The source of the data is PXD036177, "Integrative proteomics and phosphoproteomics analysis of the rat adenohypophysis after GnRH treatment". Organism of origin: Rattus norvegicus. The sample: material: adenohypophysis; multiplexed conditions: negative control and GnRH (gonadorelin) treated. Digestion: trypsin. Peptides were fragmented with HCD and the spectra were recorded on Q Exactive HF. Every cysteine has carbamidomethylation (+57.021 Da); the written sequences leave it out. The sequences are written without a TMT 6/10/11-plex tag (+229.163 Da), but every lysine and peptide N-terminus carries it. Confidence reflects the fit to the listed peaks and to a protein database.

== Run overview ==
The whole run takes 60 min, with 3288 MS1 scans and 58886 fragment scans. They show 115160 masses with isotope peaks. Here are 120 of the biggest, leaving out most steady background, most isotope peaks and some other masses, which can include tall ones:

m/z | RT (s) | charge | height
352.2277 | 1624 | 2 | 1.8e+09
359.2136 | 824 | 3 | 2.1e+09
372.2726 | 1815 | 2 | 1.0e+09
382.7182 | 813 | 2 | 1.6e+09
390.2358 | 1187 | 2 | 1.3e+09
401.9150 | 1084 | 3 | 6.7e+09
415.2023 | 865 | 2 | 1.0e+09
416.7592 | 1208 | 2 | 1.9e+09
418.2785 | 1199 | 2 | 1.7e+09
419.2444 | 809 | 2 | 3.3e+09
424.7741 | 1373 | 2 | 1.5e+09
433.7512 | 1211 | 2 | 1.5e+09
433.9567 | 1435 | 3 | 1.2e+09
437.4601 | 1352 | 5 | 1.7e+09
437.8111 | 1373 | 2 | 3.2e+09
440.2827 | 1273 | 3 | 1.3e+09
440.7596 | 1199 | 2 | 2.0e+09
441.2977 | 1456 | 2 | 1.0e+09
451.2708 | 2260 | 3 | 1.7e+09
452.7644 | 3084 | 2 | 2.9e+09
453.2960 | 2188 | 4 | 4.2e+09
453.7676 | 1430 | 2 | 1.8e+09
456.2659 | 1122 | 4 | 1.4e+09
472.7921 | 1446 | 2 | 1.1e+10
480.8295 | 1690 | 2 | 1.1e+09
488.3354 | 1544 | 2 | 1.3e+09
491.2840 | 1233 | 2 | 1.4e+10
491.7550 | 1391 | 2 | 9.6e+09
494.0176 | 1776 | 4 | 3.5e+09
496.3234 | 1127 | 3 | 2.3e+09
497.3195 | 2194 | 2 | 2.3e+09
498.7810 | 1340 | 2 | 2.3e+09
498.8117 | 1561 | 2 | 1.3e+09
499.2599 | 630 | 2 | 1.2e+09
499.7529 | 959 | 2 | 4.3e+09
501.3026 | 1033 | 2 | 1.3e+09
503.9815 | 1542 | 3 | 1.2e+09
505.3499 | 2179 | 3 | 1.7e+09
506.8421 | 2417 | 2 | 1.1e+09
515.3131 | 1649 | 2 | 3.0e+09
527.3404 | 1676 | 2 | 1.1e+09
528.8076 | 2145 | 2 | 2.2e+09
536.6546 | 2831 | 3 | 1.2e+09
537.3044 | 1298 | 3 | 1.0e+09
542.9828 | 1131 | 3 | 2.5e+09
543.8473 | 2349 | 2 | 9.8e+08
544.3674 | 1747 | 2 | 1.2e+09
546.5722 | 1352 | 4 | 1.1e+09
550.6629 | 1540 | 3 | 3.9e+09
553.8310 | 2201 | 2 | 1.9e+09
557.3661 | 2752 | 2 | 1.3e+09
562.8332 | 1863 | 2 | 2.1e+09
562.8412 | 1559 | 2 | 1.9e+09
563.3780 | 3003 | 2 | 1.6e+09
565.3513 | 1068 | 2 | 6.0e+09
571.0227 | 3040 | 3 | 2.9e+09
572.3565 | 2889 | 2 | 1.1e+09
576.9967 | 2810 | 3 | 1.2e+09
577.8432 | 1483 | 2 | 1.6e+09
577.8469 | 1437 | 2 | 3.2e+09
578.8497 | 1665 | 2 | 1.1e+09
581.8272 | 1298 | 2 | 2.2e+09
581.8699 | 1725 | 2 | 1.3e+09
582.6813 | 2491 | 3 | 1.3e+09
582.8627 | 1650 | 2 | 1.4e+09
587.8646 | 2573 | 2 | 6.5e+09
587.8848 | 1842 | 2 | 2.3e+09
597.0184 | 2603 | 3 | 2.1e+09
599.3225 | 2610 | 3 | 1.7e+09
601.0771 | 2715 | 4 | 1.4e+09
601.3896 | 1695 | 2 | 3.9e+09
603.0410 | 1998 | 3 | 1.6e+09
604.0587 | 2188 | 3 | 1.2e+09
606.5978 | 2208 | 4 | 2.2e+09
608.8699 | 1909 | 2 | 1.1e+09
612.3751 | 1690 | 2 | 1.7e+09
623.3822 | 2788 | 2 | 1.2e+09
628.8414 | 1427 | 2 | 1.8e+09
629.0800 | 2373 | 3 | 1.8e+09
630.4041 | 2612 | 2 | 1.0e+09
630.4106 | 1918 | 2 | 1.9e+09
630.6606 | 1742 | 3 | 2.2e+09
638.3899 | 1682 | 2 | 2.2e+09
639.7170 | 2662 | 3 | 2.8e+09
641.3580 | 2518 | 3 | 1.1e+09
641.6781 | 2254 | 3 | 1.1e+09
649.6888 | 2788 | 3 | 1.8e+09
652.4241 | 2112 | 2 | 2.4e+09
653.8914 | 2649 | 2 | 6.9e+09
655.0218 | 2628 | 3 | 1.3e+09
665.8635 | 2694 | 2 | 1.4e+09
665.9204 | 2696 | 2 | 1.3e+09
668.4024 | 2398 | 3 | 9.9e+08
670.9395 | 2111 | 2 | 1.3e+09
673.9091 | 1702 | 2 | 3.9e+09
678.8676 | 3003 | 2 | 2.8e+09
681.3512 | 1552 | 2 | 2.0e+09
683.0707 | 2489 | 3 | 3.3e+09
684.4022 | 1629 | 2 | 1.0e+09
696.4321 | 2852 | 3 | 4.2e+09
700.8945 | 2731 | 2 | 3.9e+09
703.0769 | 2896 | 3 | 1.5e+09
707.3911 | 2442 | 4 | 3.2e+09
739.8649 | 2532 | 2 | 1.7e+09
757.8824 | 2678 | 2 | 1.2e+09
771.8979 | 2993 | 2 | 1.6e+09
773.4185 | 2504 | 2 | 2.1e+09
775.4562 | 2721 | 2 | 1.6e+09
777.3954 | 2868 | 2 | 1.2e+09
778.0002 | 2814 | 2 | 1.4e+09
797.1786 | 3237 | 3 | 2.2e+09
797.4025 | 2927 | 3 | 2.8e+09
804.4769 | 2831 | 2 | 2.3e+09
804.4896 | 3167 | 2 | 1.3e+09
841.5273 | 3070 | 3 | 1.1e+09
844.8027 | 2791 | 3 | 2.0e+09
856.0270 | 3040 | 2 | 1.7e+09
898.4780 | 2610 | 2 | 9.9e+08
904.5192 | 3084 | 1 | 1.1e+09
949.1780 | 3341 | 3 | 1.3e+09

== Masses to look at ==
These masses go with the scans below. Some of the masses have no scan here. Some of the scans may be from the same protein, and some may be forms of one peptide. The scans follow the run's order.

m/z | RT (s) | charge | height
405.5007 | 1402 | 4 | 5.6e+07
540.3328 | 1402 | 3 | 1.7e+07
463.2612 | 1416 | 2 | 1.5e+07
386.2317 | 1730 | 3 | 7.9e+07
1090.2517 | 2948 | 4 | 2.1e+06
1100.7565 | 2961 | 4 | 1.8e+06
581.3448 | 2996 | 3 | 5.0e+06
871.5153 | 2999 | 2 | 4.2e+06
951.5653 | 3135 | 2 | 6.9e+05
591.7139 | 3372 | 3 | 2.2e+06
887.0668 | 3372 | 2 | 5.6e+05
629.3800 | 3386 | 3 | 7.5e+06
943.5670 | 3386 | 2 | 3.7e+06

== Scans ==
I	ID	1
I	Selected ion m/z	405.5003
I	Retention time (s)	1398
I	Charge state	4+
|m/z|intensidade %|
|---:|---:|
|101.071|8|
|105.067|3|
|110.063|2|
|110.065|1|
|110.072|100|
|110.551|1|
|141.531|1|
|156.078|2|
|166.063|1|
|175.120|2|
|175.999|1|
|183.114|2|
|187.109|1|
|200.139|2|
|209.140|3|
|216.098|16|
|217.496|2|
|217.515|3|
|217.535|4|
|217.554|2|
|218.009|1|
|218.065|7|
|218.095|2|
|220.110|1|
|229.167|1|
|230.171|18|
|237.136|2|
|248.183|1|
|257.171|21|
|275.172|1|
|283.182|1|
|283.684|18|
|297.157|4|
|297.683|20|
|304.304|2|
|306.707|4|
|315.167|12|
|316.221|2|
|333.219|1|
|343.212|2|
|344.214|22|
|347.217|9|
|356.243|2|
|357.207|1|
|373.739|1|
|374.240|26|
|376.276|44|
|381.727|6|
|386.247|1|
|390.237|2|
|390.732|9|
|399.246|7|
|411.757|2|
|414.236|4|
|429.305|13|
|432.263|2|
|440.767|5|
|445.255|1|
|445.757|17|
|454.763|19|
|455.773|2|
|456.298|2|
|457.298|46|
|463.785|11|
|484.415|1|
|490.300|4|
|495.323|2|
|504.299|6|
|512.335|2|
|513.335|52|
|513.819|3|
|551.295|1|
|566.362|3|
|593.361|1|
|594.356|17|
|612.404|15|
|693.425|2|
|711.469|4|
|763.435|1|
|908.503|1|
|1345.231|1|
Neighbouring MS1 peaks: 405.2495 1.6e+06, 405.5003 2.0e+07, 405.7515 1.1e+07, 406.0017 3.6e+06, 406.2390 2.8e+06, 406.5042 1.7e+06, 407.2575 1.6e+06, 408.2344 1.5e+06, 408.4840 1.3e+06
What each peak is:
376.276	y1
513.335	y2
257.171	y2++
612.404	y3
306.707	y3++
711.469	y4
356.243	y4++
463.785	y6++
344.214	b1
457.298	b2
594.356	b3
297.683	b3++
693.425	b4
347.217	b4++
390.732	b5++
454.763	b6++
504.299	b7++
495.323	y2-H2O
411.757	y5-NH3++
763.435	b5-NH3
381.727	b5-H2O++
445.757	b6-H2O++
316.221	a1
429.305	a2
566.362	a3
187.109	internal VS
209.140	internal HV-CO
216.098	internal SQ
237.136	internal HV
297.157	internal VSQ-H2O
315.167	internal VSQ
414.236	internal VSQV
101.071	imm. Q
110.072	imm. H
230.171	intact tag
Sequences that fit:
- NLHVSQVVHK: confident
From: Serine protease inhibitor A3K (Serpina3k, P05545)

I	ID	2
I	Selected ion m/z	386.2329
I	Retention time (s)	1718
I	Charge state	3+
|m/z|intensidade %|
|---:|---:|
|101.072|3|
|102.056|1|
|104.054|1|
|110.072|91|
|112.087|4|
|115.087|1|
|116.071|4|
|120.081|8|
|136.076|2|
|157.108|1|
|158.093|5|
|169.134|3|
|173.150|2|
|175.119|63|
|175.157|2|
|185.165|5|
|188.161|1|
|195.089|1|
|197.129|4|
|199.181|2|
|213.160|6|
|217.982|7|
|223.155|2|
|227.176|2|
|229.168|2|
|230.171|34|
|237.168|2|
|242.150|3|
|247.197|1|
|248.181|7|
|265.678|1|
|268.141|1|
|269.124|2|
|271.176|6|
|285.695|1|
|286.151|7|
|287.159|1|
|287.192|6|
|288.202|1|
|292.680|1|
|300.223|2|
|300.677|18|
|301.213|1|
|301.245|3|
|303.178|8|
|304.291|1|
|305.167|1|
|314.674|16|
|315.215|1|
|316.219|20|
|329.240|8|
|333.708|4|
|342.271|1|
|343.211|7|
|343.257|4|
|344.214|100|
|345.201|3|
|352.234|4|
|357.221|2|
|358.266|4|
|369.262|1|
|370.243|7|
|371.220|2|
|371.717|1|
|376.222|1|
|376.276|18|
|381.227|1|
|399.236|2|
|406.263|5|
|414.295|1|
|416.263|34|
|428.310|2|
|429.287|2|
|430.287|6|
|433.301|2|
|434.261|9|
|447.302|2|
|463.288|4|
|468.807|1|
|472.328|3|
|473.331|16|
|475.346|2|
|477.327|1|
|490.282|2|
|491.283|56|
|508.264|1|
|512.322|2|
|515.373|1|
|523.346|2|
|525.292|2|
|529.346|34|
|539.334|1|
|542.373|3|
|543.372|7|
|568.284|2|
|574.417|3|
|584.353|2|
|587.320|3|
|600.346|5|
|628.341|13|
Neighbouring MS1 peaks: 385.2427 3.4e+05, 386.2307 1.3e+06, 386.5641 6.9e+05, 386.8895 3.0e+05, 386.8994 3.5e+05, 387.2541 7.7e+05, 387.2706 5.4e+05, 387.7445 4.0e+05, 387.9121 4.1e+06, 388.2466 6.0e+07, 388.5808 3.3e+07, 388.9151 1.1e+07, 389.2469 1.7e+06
What each peak is:
175.119	y1
303.178	y2
416.263	y3
529.346	y4
333.708	y5++
287.192	b1
434.261	b2
491.283	b3
628.341	b4
314.674	b4++
371.220	b5++
157.108	y1-H2O
158.093	y1-NH3
286.151	y2-NH3
399.236	y3-NH3
512.322	y4-NH3
406.263	a2
463.288	a3
600.346	a4
195.089	internal GH
199.181	internal LL-CO
227.176	internal LL
242.150	internal LQ
101.072	imm. Q
110.072	imm. H
112.087	imm. R-NH3
120.081	imm. F
230.171	intact tag
Sequences that fit:
- GFGHLLQR: confident
From: Serine protease inhibitor A3K (Serpina3k, P05545) (or a close relative)

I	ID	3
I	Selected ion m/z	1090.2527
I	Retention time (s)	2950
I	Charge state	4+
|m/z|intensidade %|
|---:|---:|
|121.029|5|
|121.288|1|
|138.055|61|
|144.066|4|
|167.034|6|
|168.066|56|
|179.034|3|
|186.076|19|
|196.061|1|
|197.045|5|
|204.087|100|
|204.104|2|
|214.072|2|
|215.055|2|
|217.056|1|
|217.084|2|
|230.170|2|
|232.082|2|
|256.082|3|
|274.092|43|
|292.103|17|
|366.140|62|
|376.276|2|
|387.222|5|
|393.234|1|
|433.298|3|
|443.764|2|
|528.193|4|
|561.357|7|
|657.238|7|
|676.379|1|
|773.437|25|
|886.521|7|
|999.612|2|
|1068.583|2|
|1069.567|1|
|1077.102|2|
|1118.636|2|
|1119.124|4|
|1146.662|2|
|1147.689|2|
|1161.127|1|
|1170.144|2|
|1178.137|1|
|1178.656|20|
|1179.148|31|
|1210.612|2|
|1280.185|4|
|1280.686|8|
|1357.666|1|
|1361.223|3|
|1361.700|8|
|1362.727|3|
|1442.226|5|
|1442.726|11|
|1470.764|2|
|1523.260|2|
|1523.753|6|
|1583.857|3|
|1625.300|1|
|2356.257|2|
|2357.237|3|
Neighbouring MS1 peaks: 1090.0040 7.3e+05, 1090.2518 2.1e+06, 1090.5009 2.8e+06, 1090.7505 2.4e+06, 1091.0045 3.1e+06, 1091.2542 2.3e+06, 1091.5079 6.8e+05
What each peak is:
376.276	y1
433.298	y2
561.357	y3
676.379	y4
773.437	y5
387.222	y5++
886.521	y6
443.764	y6++
999.612	y7
393.234	b1
138.055	HexNAc fragment
144.066	HexNAc fragment
168.066	HexNAc-2H2O
186.076	HexNAc-H2O
204.087	HexNAc
274.092	NeuAc-H2O
292.103	NeuAc
366.140	HexHexNAc
528.193	Hex2HexNAc
657.238	HexHexNAcNeuAc
1077.102	Y0++
1178.656	Y1++
1280.185	Y2++
1361.223	Y3++
1442.226	Y4++
1523.260	Y5++
230.170	intact tag
1179.148	Y1++ isotope
1280.686	Y2++ isotope
1442.726	Y4++ isotope
1523.753	Y5++ isotope
Sequences that fit:
- YTGN(+2204.77)ASALFILPDQGK: fairly confident
From: Serine protease inhibitor A3K (Serpina3k, P05545) (or a close relative)

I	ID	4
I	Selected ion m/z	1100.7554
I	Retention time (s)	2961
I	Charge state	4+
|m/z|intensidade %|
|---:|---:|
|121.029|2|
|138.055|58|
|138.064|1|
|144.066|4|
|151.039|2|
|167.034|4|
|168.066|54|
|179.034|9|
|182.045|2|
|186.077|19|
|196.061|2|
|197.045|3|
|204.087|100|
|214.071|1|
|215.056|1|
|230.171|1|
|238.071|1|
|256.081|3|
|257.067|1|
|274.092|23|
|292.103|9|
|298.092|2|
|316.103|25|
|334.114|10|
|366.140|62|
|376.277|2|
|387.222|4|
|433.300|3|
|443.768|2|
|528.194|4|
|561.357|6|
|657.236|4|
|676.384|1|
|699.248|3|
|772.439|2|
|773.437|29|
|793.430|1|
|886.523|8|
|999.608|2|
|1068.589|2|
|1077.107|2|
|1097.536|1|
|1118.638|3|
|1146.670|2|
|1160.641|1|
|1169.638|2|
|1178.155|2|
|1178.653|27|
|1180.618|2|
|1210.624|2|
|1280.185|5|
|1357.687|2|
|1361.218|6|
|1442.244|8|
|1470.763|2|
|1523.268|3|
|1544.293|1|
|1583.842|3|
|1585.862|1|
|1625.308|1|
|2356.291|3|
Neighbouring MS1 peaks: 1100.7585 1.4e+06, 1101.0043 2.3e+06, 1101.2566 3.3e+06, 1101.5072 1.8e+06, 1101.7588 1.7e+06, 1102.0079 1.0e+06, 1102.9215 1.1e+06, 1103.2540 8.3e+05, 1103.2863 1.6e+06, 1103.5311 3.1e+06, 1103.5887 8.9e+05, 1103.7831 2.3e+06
What each peak is:
376.277	y1
433.300	y2
561.357	y3
676.384	y4
773.437	y5
387.222	y5++
886.523	y6
443.768	y6++
999.608	y7
1146.670	y8
138.055	HexNAc fragment
144.066	HexNAc fragment
168.066	HexNAc-2H2O
186.077	HexNAc-H2O
204.087	HexNAc
274.092	NeuAc-H2O
292.103	NeuAc
366.140	HexHexNAc
528.194	Hex2HexNAc
657.236	HexHexNAcNeuAc
1077.107	Y0++
1178.653	Y1++
1280.185	Y2++
1361.218	Y3++
1442.244	Y4++
1523.268	Y5++
2356.291	Y1
230.171	intact tag
Sequences that fit:
- YTGN(+2245.80)ASALFILPDQGK selected as M+1: fairly confident
From: Serine protease inhibitor A3K (Serpina3k, P05545) (or a close relative)

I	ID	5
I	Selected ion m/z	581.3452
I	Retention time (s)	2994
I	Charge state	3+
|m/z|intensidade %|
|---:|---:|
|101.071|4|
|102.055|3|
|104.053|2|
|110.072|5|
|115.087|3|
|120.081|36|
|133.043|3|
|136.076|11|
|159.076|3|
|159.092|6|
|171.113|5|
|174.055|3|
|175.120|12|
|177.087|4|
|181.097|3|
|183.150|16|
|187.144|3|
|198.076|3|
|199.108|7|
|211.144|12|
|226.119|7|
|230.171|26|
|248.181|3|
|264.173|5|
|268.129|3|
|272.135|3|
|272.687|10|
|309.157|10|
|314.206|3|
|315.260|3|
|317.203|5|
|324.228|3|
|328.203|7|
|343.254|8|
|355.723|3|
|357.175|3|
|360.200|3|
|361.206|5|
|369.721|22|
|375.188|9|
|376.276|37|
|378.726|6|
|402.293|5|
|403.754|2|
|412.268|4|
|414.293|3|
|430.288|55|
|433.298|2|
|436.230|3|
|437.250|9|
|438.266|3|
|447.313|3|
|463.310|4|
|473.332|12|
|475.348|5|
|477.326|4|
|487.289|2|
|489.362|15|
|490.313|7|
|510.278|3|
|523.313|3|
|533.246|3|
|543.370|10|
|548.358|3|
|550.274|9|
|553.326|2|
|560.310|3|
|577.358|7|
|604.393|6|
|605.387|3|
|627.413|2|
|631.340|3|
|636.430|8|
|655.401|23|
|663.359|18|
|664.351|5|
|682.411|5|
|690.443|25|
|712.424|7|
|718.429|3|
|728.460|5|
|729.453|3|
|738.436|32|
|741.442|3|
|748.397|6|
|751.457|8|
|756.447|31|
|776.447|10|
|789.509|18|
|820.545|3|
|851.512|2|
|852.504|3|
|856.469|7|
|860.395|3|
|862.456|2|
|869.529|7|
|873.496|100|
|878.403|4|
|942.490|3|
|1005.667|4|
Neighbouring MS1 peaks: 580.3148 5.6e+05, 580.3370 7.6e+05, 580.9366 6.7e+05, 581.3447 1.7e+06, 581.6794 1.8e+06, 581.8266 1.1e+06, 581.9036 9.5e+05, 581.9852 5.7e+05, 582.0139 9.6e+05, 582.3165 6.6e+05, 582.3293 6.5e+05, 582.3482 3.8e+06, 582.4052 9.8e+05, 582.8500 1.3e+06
What each peak is:
175.120	y1
436.230	y3
550.274	y4
663.359	y5
776.447	y6
873.496	y7
437.250	y7++
317.203	b1
430.288	b2
655.401	b4
756.447	b5
869.529	b6
272.135	y2-NH3
533.246	y4-NH3
856.469	y7-NH3
738.436	b5-H2O
852.504	b6-NH3
402.293	a2
183.150	internal LP-CO
211.144	internal LP
226.119	internal PQ
324.228	internal IPL
101.071	imm. Q
120.081	imm. F
230.171	intact tag
Sequences that fit:
- SLPQTIPLLNFNR: confident
From: Serine protease inhibitor A3K (Serpina3k, P05545)

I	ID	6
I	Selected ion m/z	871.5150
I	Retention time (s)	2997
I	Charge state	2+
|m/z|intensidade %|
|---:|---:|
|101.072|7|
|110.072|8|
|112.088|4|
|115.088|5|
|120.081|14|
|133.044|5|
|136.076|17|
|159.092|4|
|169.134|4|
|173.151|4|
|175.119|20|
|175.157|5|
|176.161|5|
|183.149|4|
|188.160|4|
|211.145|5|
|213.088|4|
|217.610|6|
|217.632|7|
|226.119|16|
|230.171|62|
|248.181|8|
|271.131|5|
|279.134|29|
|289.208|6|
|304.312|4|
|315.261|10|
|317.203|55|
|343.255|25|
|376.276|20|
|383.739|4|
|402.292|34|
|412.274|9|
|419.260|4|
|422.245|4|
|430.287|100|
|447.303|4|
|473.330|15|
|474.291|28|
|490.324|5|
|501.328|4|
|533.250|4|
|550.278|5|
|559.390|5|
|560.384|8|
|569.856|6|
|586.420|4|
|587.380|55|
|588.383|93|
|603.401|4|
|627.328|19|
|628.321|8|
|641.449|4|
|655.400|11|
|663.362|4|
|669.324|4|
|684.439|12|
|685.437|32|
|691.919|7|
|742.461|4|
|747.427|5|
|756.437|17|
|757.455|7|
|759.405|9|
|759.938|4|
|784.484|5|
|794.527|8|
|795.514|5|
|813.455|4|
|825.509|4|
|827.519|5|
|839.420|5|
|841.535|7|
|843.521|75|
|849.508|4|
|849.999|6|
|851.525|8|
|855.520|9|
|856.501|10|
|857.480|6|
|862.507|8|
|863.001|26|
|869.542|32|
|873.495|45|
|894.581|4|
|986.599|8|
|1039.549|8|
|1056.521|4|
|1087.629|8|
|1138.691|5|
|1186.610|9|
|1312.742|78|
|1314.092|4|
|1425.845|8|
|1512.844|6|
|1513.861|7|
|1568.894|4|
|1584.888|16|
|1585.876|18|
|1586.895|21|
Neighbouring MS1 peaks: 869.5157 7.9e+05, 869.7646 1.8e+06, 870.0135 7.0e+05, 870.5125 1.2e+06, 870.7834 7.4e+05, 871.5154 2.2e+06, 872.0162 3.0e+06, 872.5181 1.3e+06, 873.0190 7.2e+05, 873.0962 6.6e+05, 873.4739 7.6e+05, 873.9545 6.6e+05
The same neutral mass as scan 5, at another charge and at about the same time. The peaks in common include scan 5's b1, b2, b4, b6, y1, y4, y5 and y7.
What each peak is:
175.119	y1
550.278	y4
663.362	y5
873.495	y7
1087.629	y9
1312.742	y11
317.203	b1
430.287	b2
655.400	b4
869.542	b6
533.250	y4-NH3
412.274	b2-H2O
851.525	b6-H2O
289.208	a1
402.292	a2
841.535	a6
862.507	parent-H2O++
863.001	parent-NH3++
101.072	imm. Q
112.088	imm. R-NH3
120.081	imm. F
230.171	intact tag
Sequences that fit:
- SLPQTIPLLNFNR: confident
From: Serine protease inhibitor A3K (Serpina3k, P05545)

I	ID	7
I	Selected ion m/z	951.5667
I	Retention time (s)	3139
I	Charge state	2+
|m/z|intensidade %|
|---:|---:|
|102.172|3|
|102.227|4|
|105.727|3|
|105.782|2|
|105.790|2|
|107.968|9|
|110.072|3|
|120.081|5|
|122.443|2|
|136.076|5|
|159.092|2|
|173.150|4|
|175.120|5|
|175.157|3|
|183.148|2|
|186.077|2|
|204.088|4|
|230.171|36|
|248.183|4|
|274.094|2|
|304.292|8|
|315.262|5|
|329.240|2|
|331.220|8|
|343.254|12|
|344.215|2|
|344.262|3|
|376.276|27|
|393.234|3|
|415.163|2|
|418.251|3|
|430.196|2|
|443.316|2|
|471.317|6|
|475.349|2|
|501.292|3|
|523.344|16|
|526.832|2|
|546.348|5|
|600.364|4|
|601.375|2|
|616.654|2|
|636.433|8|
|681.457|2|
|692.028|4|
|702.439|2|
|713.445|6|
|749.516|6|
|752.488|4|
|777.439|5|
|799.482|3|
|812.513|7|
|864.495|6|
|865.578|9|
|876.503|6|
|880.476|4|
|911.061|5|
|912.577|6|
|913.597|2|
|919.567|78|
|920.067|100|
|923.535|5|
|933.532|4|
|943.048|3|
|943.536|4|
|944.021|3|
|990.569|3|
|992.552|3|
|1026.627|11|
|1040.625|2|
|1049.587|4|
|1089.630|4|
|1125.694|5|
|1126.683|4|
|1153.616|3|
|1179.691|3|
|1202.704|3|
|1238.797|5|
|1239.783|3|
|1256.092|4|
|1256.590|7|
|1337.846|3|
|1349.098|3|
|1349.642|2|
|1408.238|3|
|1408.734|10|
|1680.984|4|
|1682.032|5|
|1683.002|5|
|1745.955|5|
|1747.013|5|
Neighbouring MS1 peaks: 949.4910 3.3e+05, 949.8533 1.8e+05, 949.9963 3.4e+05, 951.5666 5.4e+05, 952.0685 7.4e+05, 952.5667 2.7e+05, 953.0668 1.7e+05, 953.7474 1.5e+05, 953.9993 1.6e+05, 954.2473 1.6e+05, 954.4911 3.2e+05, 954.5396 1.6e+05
What each peak is:
376.276	y1
523.344	y2
636.433	y3
749.516	y4
912.577	y5
1026.627	y6
1125.694	y7
1337.846	y9
331.220	b1
418.251	b2
777.439	b5
876.503	b6
990.569	b7
1153.616	b8
501.292	b3-CH4SO
713.445	b5-CH4SO
812.513	b6-CH4SO
1202.704	b9-CH4SO
919.567	parent-CH4SO++
943.048	parent-NH3++
120.081	imm. F
136.076	imm. Y
230.171	intact tag
920.067	parent-CH4SO++ isotope
Sequences that fit:
- TSM(+15.99)VLVNYLLFK: confident
From: Serine protease inhibitor A3K (Serpina3k, P05545) (or a close relative)

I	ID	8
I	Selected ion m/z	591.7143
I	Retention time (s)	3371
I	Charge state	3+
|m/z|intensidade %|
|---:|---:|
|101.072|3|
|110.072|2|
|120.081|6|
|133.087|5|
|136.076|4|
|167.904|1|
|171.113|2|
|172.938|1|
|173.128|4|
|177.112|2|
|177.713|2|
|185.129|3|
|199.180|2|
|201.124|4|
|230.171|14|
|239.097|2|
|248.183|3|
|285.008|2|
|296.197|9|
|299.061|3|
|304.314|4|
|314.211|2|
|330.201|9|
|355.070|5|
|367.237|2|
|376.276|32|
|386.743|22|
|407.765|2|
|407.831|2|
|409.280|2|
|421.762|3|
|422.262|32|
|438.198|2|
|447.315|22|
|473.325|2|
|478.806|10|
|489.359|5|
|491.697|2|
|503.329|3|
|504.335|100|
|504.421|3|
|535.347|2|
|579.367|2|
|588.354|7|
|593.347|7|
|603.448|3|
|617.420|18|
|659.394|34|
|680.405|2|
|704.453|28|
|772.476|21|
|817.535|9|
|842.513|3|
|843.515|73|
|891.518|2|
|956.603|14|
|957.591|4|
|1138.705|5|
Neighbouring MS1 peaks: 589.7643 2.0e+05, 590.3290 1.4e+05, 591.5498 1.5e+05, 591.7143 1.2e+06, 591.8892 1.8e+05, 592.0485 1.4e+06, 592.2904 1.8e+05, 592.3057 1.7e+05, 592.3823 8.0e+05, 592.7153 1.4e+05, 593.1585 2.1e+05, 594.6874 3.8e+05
What each peak is:
376.276	y1
447.315	y2
504.335	y3
617.420	y4
704.453	y5
817.535	y6
588.354	b4
659.394	b5
772.476	b6
843.515	b7
956.603	b8
1138.705	b10-H2O
171.113	internal LG
173.128	internal IS-CO
185.129	internal AL
201.124	internal IS
296.197	internal ILS-H2O
314.211	internal ILS
230.171	intact tag
Sequences that fit:
- SISAALAILSLGAK: confident
From: Serine protease inhibitor A3K (Serpina3k, P05545)

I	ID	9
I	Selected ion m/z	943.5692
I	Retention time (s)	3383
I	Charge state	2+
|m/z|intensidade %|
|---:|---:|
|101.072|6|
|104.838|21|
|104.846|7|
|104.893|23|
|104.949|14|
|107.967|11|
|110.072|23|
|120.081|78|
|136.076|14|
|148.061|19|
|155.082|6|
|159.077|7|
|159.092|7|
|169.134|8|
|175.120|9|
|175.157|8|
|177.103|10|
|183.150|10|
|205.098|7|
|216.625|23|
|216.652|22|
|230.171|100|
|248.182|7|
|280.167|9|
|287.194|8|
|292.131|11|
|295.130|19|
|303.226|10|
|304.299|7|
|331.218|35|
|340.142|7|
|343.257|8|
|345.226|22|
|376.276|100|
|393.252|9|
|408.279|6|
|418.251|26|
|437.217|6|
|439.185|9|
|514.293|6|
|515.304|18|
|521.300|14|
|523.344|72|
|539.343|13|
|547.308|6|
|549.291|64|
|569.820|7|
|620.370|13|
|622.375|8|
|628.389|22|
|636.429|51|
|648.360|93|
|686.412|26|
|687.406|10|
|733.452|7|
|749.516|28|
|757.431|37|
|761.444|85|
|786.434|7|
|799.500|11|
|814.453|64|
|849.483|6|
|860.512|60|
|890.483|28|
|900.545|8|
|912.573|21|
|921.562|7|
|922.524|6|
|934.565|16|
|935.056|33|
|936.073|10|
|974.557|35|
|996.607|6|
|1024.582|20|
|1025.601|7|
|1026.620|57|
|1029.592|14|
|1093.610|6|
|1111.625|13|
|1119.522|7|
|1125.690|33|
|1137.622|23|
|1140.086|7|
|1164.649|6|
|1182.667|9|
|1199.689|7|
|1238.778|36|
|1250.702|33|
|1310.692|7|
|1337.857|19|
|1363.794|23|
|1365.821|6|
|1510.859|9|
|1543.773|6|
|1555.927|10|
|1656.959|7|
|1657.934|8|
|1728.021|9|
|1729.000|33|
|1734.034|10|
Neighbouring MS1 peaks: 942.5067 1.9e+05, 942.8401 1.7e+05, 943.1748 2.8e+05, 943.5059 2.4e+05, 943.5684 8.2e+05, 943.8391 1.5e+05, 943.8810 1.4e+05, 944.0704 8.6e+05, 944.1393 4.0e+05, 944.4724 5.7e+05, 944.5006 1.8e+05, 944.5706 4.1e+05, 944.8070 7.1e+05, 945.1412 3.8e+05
Against scan 7, the neutral mass is about 15.99 Da lighter. Recurring here: scan 7's y1, y2, y3, y4, y5, y6, y7 and y9. Shifted by that mass: scan 7's b5 to 761.444, b6 to 860.512, b7 to 974.557, b8 to 1137.622.
What each peak is:
376.276	y1
523.344	y2
636.429	y3
749.516	y4
912.573	y5
1026.620	y6
1125.690	y7
1238.778	y8
1337.857	y9
1555.927	y11
331.218	b1
418.251	b2
549.291	b3
648.360	b4
761.444	b5
860.512	b6
974.557	b7
1137.622	b8
1250.702	b9
1363.794	b10
1510.859	b11
303.226	a1
521.300	a3
733.452	a5
934.565	parent-H2O++
935.056	parent-NH3++
120.081	imm. F
136.076	imm. Y
230.171	intact tag
Sequences that fit:
- TSMVLVNYLLFK: confident
From: Serine protease inhibitor A3K (Serpina3k, P05545) (or a close relative)
Probable second peptide in the scan: GVEIEGPLSAQTNWDIAHMISGFE, charge 3, m/z 944.14; its peaks: y1 148.061, y2 295.130, y4 439.185, b3 515.304, b4 628.389, b5 757.431, b6 814.453, b9 1111.625, y10 1119.522, b10 1182.667

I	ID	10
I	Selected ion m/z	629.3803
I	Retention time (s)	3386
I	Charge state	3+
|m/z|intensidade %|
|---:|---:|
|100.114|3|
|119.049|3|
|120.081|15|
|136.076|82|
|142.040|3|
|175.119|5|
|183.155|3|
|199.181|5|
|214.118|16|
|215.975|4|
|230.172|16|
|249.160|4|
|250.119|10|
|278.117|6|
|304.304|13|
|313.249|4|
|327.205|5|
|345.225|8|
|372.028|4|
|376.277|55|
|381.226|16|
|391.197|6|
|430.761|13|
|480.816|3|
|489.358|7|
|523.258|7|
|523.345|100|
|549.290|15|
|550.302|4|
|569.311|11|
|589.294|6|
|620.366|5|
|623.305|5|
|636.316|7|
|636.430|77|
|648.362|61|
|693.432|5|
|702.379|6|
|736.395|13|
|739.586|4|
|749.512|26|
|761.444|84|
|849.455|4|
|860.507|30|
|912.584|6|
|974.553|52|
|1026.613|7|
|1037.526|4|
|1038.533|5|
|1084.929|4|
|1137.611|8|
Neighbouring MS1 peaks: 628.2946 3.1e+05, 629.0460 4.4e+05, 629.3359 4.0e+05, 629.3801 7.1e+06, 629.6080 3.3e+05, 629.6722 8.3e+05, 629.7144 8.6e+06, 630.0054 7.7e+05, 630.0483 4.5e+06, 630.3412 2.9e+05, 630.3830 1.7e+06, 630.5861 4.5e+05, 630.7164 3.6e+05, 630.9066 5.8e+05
The same neutral mass as scan 9, at another charge and at about the same time. The peaks in common include scan 9's b7, b8, y1, y2, y3, y4, y5 and y6.
What each peak is:
376.277	y1
523.345	y2
636.430	y3
749.512	y4
912.584	y5
1026.613	y6
549.290	b3
648.362	b4
761.444	b5
860.507	b6
974.553	b7
1137.611	b8
620.366	a4
214.118	internal VN
327.205	internal LVN
391.197	internal NYL
120.081	imm. F
136.076	imm. Y
230.172	intact tag
Sequences that fit:
- TSMVLVNYLLFK: confident
From: Serine protease inhibitor A3K (Serpina3k, P05545) (or a close relative)

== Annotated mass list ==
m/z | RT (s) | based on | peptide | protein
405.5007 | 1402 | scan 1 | NLHVSQVVHK | Serpina3k
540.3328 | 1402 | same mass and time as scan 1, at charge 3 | NLHVSQVVHK | Serpina3k
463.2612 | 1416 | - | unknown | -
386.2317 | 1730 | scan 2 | GFGHLLQR | Serpina3k (or a close relative)
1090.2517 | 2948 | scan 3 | YTGN(+2204.77)ASALFILPDQGK | Serpina3k (or a close relative)
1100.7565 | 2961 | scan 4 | YTGN(+2245.80)ASALFILPDQGK selected as M+1 | Serpina3k (or a close relative)
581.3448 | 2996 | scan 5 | SLPQTIPLLNFNR | Serpina3k
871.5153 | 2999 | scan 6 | SLPQTIPLLNFNR | Serpina3k
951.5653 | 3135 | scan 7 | TSM(+15.99)VLVNYLLFK | Serpina3k (or a close relative)
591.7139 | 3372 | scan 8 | SISAALAILSLGAK | Serpina3k
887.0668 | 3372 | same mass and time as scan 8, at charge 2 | SISAALAILSLGAK | Serpina3k
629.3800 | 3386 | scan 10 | TSMVLVNYLLFK | Serpina3k (or a close relative)
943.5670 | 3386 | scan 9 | TSMVLVNYLLFK | Serpina3k (or a close relative)

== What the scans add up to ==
- Scans 1, 2, 3, 4, 5, 6, 7, 8, 9 and 10: 6 peptides of Serine protease inhibitor A3K (Serpina3k, P05545). These scans cover residues 75-88, 114-121, 199-210, 264-279, 347-356 and 380-392 of its 416 residues. 3 of the peptides could also come from a close relative.